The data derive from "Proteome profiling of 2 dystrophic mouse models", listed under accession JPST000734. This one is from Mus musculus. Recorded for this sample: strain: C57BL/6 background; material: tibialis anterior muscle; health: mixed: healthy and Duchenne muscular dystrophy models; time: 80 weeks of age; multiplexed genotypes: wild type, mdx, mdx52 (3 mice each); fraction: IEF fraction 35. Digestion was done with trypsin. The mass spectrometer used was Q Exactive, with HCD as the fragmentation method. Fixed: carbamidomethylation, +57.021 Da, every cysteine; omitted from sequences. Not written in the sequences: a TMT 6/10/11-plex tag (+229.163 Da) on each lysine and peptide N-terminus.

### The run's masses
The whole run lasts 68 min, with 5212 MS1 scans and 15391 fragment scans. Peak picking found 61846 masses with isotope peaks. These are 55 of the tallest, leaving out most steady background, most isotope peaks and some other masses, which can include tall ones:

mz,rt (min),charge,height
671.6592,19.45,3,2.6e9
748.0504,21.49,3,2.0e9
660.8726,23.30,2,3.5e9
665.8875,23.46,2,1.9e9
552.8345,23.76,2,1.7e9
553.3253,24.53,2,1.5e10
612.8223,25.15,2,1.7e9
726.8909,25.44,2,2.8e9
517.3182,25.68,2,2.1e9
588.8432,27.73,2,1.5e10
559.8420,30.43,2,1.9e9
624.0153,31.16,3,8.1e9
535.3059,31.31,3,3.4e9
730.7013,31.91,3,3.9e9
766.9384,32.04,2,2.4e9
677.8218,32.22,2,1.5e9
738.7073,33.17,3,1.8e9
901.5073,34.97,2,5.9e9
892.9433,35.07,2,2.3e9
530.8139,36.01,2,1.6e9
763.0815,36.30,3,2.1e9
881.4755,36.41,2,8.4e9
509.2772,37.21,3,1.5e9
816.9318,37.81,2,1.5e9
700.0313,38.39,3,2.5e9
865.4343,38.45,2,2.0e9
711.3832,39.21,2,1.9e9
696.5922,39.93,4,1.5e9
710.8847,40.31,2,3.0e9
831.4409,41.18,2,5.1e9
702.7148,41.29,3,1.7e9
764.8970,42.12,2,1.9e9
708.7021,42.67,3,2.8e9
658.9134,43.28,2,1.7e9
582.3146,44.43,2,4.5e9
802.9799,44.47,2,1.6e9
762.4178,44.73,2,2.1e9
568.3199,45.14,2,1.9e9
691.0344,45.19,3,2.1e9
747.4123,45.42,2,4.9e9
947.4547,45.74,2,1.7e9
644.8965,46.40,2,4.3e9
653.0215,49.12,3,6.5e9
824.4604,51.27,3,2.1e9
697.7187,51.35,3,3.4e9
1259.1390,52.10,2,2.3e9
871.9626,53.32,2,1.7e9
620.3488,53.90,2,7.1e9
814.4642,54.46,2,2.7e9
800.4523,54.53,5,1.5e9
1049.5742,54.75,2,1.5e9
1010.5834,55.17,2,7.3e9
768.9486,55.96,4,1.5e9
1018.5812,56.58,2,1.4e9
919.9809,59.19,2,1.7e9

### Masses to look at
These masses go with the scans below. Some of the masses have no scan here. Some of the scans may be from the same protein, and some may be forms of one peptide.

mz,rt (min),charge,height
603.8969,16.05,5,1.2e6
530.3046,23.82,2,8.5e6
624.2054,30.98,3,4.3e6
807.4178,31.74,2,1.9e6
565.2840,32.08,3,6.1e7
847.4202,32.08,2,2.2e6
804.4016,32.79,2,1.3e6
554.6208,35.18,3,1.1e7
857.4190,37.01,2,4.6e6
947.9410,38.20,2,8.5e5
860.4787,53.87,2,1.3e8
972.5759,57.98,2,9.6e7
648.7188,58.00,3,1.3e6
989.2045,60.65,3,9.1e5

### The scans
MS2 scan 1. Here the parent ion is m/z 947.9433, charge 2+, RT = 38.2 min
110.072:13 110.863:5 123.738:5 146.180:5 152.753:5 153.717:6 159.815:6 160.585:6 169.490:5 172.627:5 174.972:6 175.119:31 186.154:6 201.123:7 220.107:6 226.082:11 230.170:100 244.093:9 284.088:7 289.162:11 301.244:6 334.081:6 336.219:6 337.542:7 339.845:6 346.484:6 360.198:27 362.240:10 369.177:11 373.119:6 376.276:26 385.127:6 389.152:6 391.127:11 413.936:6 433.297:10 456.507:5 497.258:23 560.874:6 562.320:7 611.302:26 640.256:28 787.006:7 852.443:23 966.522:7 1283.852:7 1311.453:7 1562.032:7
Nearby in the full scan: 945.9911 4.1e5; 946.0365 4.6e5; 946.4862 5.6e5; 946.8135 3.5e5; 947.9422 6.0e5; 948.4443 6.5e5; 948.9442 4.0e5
Putative IDs: no confident match

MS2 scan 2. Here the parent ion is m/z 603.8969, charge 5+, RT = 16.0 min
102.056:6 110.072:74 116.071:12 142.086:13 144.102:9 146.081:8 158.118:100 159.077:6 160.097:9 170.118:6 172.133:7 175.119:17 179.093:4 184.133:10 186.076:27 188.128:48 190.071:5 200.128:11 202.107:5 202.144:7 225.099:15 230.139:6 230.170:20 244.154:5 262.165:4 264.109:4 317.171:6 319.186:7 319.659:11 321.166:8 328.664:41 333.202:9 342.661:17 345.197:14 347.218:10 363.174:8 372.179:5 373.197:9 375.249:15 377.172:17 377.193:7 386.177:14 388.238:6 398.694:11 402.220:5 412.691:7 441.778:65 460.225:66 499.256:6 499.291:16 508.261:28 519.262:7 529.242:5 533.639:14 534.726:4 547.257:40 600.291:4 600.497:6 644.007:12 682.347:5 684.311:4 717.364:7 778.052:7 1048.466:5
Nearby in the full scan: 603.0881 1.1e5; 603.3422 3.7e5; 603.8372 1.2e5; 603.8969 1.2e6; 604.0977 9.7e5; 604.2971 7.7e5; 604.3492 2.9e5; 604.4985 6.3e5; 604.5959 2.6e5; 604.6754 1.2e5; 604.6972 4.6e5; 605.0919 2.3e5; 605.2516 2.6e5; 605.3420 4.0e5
Putative IDs: {"DDSHSAEDSEDEKDDHKNVR": "very high, 99%"}
From: Nuclear ubiquitous casein and cyclin-dependent kinase substrate 1 (Nucks1, Q80XU3)
Fragment annotation: y1 at 175.119 | y5(2+) at 441.778 | y6(2+) at 499.291 | y9(3+) at 533.639 | y12(3+) at 644.007 | y13(3+) at 682.347 | y16(3+) at 778.052 | b1 at 345.197 | b2 at 460.225 | b3 at 547.257 | b4 at 684.311 | b4(2+) at 342.661 | b5(2+) at 386.177 | b3-H2O at 529.242 | b5-H2O(2+) at 377.172 | b6-H2O(2+) at 412.691 | b8-H2O(2+) at 534.726 | a3 at 519.262 | prec-H2O(5+) at 600.291 | prec-NH3(5+) at 600.497 | int(SA) at 159.077 | int(SH) at 225.099 | int(DEKD) at 717.364 | Imm-E at 102.056 | Imm-H at 110.072 | intact tag at 230.170

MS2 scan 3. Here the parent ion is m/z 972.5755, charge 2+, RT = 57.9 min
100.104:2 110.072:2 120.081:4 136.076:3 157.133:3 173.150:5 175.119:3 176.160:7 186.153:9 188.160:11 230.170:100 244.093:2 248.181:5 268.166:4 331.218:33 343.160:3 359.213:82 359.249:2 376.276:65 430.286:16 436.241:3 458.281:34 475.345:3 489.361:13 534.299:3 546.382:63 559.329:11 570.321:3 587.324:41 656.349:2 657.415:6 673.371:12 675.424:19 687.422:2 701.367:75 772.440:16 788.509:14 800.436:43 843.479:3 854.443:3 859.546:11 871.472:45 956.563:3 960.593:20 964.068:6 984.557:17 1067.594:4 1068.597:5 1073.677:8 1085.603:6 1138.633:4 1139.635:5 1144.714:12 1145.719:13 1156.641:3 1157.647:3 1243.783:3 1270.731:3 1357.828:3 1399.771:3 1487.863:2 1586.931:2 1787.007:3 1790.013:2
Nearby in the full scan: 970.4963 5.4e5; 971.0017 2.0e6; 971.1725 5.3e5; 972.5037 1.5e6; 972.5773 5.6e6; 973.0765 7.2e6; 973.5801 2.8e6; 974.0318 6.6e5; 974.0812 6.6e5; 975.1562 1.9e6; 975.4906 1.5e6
Putative IDs: {"EVENVAITALEGLK": "very high, 99%"}
From: Creatine kinase S-type, mitochondrial (Ckmt2, Q6P8J7)
Fragment annotation: y1 at 376.276 | y2 at 489.361 | y3 at 546.382 | y4 at 675.424 | y5 at 788.509 | y6 at 859.546 | y7 at 960.593 | y8 at 1073.677 | y9 at 1144.714 | y10 at 1243.783 | y11 at 1357.828 | b1 at 359.213 | b2 at 458.281 | b3 at 587.324 | b4 at 701.367 | b5 at 800.436 | b6 at 871.472 | b7 at 984.557 | b8 at 1085.603 | b9 at 1156.641 | y1-NH3 at 359.249 | y4-H2O at 657.415 | b6-NH3 at 854.443 | b8-H2O at 1067.594 | b9-H2O at 1138.633 | a1 at 331.218 | a2 at 430.286 | a3 at 559.329 | a4 at 673.371 | a5 at 772.440 | a6 at 843.479 | a7 at 956.563 | prec-NH3(2+) at 964.068 | int(EN) at 244.093 | int(VEN) at 343.160 | intact tag at 230.170 | b8-H2O iso1 at 1068.597 | b9-H2O iso1 at 1139.635 | y9 iso1 at 1145.719 | b9 iso1 at 1157.647

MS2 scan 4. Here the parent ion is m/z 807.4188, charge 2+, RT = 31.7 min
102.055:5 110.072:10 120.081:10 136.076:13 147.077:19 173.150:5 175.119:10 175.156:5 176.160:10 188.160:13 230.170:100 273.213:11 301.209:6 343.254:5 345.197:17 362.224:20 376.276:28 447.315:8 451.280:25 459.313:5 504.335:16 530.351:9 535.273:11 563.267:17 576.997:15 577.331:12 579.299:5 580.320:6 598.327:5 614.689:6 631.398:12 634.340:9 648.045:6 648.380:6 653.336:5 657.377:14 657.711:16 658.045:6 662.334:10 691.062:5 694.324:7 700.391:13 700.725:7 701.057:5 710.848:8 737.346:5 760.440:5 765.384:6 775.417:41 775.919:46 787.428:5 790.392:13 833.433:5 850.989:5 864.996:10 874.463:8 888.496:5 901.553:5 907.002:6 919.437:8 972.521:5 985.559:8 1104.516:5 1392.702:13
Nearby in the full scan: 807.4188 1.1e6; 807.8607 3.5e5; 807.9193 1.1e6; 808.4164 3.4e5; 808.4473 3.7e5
Putative IDs: {"DW[Dioxidation]VQETM[Oxidation]AK": "high, 90%"}
From: Haptoglobin (Hp, Q61646)
Fragment annotation: y1 at 376.276 | y2 at 447.315 | b1 at 345.197 | b2 at 563.267 | b3 at 662.334 | b4 at 790.392 | b5 at 919.437 | y3-CH4SO at 530.351 | y4-CH4SO at 631.398 | y5-CH4SO at 760.440 | y6-CH4SO at 888.496 | a2 at 535.273 | a3 at 634.340 | prec-CH4SO(2+) at 775.417 | Imm-E at 102.055 | intact tag at 230.170 | prec-CH4SO(2+) iso1 at 775.919

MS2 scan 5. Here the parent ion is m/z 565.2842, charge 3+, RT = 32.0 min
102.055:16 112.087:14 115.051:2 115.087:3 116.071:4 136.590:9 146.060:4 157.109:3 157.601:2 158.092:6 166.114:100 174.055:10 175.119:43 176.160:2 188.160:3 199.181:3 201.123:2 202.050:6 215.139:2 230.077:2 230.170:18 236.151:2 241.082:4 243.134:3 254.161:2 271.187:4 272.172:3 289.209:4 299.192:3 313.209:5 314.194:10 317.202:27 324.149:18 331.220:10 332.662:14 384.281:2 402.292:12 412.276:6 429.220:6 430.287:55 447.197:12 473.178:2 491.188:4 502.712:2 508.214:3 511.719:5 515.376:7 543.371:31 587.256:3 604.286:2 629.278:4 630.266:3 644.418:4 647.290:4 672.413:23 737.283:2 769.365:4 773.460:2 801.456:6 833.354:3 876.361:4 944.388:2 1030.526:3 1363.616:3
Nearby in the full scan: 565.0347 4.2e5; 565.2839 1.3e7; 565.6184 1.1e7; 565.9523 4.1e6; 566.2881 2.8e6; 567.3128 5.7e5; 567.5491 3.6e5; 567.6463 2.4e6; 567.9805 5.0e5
Putative IDs: {"SLIEEGGDW[Dioxidation]DRR": "high, 90%"}
From: 26S proteasome non-ATPase regulatory subunit 6 (Psmd6, Q99JI4)
Fragment annotation: y1 at 175.119 | y2 at 331.220 | y2(2+) at 166.114 | y4(2+) at 332.662 | y7(2+) at 447.197 | y8(2+) at 511.719 | b1 at 317.202 | b2 at 430.287 | b3 at 543.371 | b4 at 672.413 | b5 at 801.456 | b8 at 1030.526 | b10 at 1363.616 | y1-H2O at 157.109 | y1-NH3 at 158.092 | y2-H2O at 313.209 | y2-NH3 at 314.194 | y2-NH3(2+) at 157.601 | y3-NH3 at 429.220 | y4-NH3 at 647.290 | y4-NH3(2+) at 324.149 | y7-NH3 at 876.361 | y8-H2O(2+) at 502.712 | b2-H2O at 412.276 | a1 at 289.209 | a2 at 402.292 | a3 at 515.376 | a4 at 644.418 | a5 at 773.460 | int(GG) at 115.051 | int(IE-CO) at 215.139 | int(GGD) at 230.077 | int(IE) at 243.134 | Imm-E at 102.055 | Imm-R-NH3 at 112.087 | intact tag at 230.170

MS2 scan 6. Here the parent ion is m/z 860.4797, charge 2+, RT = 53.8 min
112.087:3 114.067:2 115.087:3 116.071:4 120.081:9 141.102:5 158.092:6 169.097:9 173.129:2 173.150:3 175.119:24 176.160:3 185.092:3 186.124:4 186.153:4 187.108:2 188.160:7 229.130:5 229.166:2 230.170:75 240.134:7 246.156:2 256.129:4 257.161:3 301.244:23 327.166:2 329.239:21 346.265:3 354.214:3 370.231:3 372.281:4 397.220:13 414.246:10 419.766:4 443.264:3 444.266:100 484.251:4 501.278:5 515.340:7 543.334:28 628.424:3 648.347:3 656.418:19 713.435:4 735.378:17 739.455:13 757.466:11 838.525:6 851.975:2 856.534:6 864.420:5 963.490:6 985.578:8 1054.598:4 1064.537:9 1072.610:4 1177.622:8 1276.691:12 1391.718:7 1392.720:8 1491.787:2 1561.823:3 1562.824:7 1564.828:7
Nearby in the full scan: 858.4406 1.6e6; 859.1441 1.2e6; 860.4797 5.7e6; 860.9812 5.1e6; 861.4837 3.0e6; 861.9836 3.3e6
Putative IDs: {"VDVLTVESFSPAAR": "very high, 99%"}
From: Kelch-like protein 31 (Klhl31, Q8BWA5)
Fragment annotation: y1 at 175.119 | y2 at 246.156 | y4 at 414.246 | y5 at 501.278 | y6 at 648.347 | y7 at 735.378 | y8 at 864.420 | y9 at 963.490 | y10 at 1064.537 | y11 at 1177.622 | y12 at 1276.691 | y13 at 1391.718 | b1 at 329.239 | b2 at 444.266 | b3 at 543.334 | b4 at 656.418 | b5 at 757.466 | b6 at 856.534 | b7 at 985.578 | b8 at 1072.610 | y1-NH3 at 158.092 | y2-NH3 at 229.130 | y4-NH3 at 397.220 | y5-NH3 at 484.251 | b5-H2O at 739.455 | b6-H2O at 838.525 | b8-H2O at 1054.598 | a1 at 301.244 | a3 at 515.340 | a4 at 628.424 | int(PA-CO) at 141.102 | int(PA) at 169.097 | int(SP) at 185.092 | int(PAA) at 240.134 | int(SPA) at 256.129 | int(SPAA) at 327.166 | Imm-R-NH3 at 112.087 | Imm-F at 120.081 | intact tag at 230.170 | y13 iso1 at 1392.720

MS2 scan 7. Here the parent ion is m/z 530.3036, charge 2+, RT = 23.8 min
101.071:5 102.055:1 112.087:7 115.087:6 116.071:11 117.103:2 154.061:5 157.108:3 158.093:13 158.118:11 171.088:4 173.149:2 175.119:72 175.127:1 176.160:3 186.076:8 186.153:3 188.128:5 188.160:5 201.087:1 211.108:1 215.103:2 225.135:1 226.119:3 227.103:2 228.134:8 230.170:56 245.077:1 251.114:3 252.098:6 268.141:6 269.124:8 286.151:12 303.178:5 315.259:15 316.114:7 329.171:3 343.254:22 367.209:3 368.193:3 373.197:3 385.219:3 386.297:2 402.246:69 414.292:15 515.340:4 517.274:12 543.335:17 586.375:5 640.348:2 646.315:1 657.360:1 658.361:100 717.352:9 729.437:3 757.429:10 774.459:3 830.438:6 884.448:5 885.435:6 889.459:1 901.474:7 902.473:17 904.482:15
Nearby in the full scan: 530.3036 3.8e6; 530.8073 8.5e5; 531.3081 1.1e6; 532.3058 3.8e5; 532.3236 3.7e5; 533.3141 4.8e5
Putative IDs: {"LAEDVQR": "very high, 99%"}
From: EMILIN-1 (Emilin1, Q99K41)
Fragment annotation: y1 at 175.119 | y2 at 303.178 | y3 at 402.246 | y4 at 517.274 | y5 at 646.315 | y6 at 717.352 | b1 at 343.254 | b2 at 414.292 | b3 at 543.335 | b4 at 658.361 | b5 at 757.429 | y1-H2O at 157.108 | y1-NH3 at 158.093 | y2-NH3 at 286.151 | y3-NH3 at 385.219 | b4-H2O at 640.348 | a1 at 315.259 | a2 at 386.297 | a3 at 515.340 | a5 at 729.437 | int(AE) at 201.087 | int(DV) at 215.103 | int(VQ) at 228.134 | int(ED) at 245.077 | int(AED) at 316.114 | Imm-Q at 101.071 | Imm-E at 102.055 | Imm-R-NH3 at 112.087 | intact tag at 230.170

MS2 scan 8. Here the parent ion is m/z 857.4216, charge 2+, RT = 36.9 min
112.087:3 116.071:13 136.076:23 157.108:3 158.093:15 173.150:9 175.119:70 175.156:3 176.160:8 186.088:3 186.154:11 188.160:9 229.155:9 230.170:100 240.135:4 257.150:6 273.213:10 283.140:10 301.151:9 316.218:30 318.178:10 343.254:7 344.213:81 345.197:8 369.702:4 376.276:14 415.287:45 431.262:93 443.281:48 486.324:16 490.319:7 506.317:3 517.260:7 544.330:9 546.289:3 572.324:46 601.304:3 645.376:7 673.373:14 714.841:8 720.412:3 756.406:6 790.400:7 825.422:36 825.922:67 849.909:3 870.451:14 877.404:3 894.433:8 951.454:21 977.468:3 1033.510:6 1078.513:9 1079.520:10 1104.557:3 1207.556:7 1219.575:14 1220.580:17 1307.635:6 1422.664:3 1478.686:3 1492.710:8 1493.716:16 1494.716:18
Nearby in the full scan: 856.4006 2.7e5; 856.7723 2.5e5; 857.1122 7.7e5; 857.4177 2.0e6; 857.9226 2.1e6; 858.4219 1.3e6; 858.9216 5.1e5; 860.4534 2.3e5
Putative IDs: {"NVETM[Oxidation]NYADIE[Methyl]R": "high, 90%"}
From: Dihydrolipoyllysine-residue succinyltransferase component of 2-oxoglutarate dehydrogenase complex, mitochondrial (Dlst, Q9D2G2)
Fragment annotation: y1 at 175.119 | y2 at 318.178 | y3 at 431.262 | y4 at 546.289 | y7 at 894.433 | b1 at 344.213 | b2 at 443.281 | b3 at 572.324 | b4 at 673.373 | y1-H2O at 157.108 | y1-NH3 at 158.093 | y2-NH3 at 301.151 | y7-NH3 at 877.404 | y8-CH4SO at 977.468 | y9-CH4SO at 1078.513 | y10-CH4SO at 1207.556 | b5-CH4SO at 756.406 | b6-CH4SO at 870.451 | b7-CH4SO at 1033.510 | b8-CH4SO at 1104.557 | b9-CH4SO at 1219.575 | a1 at 316.218 | a2 at 415.287 | a3 at 544.330 | a4 at 645.376 | prec-CH4SO(2+) at 825.422 | int(IE[Methyl]-CO) at 229.155 | int(IE[Methyl]) at 257.150 | Imm-R-NH3 at 112.087 | Imm-Y at 136.076 | intact tag at 230.170 | prec-CH4SO(2+) iso1 at 825.922 | y9-CH4SO iso1 at 1079.520 | b9-CH4SO iso1 at 1220.580

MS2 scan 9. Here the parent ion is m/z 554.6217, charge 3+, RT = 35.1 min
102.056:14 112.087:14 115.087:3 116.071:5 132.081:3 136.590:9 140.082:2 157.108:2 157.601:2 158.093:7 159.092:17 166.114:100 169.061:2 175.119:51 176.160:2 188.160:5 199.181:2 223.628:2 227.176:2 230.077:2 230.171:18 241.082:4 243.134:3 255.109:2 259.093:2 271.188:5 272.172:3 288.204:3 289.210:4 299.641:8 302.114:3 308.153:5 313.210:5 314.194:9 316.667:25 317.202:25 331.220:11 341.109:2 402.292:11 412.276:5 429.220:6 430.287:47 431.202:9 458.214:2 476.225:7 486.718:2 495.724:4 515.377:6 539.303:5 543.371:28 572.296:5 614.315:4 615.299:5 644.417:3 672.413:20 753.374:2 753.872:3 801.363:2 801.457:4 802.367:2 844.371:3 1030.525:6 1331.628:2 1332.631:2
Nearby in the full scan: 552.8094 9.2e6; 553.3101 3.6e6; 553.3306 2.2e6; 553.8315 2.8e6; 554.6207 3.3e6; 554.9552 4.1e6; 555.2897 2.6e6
Compared with scan 5, this peptide measures about 31.99 Da lighter. The peaks in common include scan 5's b2, b3, b4, b5, b8, y1, y2 and y2(2+). Moved by the same mass, divided by the ion's charge: that scan's b10 to 1331.628, y4(2+) to 316.667, y7(2+) to 431.202, y8(2+) to 495.724.
Putative IDs: {"SLIEEGGDWDRR": "very high, 99%"}
From: 26S proteasome non-ATPase regulatory subunit 6 (Psmd6, Q99JI4)
Fragment annotation: y1 at 175.119 | y2 at 331.220 | y2(2+) at 166.114 | y3(2+) at 223.628 | y4(2+) at 316.667 | y7(2+) at 431.202 | y8(2+) at 495.724 | b1 at 317.202 | b2 at 430.287 | b3 at 543.371 | b4 at 672.413 | b5 at 801.457 | b8 at 1030.525 | b10 at 1331.628 | y1-H2O at 157.108 | y1-NH3 at 158.093 | y2-H2O at 313.210 | y2-NH3 at 314.194 | y2-NH3(2+) at 157.601 | y3-NH3 at 429.220 | y4-H2O at 614.315 | y4-NH3 at 615.299 | y4-NH3(2+) at 308.153 | y7-NH3 at 844.371 | y8-H2O(2+) at 486.718 | b2-H2O at 412.276 | a1 at 289.210 | a2 at 402.292 | a3 at 515.377 | a4 at 644.417 | int(LI-CO) at 199.181 | int(LI) at 227.176 | int(GGD) at 230.077 | int(EE-H2O) at 241.082 | int(IE) at 243.134 | int(EE) at 259.093 | int(DW) at 302.114 | int(WDR) at 458.214 | Imm-E at 102.056 | Imm-R-NH3 at 112.087 | Imm-W at 159.092 | intact tag at 230.171 | b10 iso1 at 1332.631

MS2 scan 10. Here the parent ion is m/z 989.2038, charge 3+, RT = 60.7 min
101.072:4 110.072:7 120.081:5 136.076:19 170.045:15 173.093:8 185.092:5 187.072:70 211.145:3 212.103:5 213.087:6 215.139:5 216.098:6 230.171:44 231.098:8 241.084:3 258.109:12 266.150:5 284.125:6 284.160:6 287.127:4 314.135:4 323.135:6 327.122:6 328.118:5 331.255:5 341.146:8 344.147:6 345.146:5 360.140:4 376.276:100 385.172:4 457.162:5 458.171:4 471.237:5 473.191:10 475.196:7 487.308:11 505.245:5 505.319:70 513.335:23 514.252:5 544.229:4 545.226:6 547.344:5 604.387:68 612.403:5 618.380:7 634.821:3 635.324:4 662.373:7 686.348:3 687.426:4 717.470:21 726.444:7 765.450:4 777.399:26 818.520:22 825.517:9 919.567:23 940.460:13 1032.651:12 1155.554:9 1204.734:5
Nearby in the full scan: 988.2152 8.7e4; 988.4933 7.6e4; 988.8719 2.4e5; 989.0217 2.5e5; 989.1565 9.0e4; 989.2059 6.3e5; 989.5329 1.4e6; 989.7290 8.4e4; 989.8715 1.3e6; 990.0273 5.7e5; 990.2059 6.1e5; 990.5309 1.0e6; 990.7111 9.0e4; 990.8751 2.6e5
Putative IDs: {"GIFDDYSQITSLVTEEIVNVHK": "high, 90%"}
From: Tyrosine-protein kinase Fer (Fer, P70451)
Fragment annotation: y1 at 376.276 | y2 at 513.335 | y3 at 612.403 | y4 at 726.444 | y5 at 825.517 | b3 at 547.344 | b4 at 662.373 | b5 at 777.399 | b6 at 940.460 | b8 at 1155.554 | int(TEE) at 360.140 | Imm-Q at 101.072 | Imm-H at 110.072 | Imm-F at 120.081 | Imm-Y at 136.076 | intact tag at 230.171

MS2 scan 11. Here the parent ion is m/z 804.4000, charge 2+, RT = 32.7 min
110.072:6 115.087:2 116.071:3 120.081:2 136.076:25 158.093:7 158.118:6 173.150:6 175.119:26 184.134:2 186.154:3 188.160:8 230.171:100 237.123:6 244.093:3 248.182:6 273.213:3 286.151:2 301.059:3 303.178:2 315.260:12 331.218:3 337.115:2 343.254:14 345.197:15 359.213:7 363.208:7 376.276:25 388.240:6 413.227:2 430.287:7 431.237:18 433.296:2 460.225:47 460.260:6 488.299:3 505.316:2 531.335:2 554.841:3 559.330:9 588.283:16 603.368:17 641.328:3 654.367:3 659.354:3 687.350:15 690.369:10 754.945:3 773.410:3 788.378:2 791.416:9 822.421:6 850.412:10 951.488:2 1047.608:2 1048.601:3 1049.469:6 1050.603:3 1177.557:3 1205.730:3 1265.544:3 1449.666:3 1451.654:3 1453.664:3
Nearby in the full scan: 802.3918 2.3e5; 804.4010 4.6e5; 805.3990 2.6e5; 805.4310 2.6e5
Putative IDs: {"LSEMTE[Methyl]QDQQR": "moderate, 70%", "LSEMTEQD[Methyl]QQR": "very low, 15%"}
The doubt is over which residue is modified.
From: Creatine kinase S-type, mitochondrial (Ckmt2, Q6P8J7)
Fragment annotation (best match): y1 at 175.119 | y2 at 303.178 | y3 at 431.237 | y8 at 1049.469 | y10 at 1265.544 | b1 at 343.254 | b2 at 430.287 | b3 at 559.330 | b4 at 690.369 | b5 at 791.416 | b8 at 1177.557 | y1-NH3 at 158.093 | y2-NH3 at 286.151 | y3-H2O at 413.227 | b5-H2O at 773.410 | a1 at 315.260 | a3 at 531.335 | intact tag at 230.171

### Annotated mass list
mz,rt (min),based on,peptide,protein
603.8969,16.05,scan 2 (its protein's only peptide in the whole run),DDSHSAEDSEDEKDDHKNVR,Nucks1 (rests on one peptide)
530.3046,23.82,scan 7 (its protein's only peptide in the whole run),LAEDVQR,Emilin1 (rests on one peptide)
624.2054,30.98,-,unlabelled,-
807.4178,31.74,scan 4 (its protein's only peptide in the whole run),DW[Dioxidation]VQETM[Oxidation]AK,Hp (rests on one peptide)
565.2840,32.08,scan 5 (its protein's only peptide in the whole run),SLIEEGGDW[Dioxidation]DRR,Psmd6 (rests on one peptide)
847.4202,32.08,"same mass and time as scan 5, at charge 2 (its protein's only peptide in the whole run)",SLIEEGGDW[Dioxidation]DRR,Psmd6 (rests on one peptide)
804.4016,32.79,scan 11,LSEMTE[Methyl]QDQQR (site uncertain),Ckmt2
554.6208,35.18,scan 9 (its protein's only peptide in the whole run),SLIEEGGDWDRR,Psmd6 (rests on one peptide)
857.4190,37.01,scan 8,NVETM[Oxidation]NYADIE[Methyl]R,Dlst
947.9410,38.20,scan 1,unlabelled,-
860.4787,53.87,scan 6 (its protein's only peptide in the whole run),VDVLTVESFSPAAR,Klhl31 (rests on one peptide)
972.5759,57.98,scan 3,EVENVAITALEGLK,Ckmt2
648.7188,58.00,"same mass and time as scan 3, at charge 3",EVENVAITALEGLK,Ckmt2
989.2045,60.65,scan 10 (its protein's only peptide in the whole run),GIFDDYSQITSLVTEEIVNVHK,Fer (rests on one peptide)

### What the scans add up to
- Scans 3 and 11: 2 peptides of Creatine kinase S-type, mitochondrial (Ckmt2, Q6P8J7). These scans cover residues 187-200 and 210-220 of its 419 residues.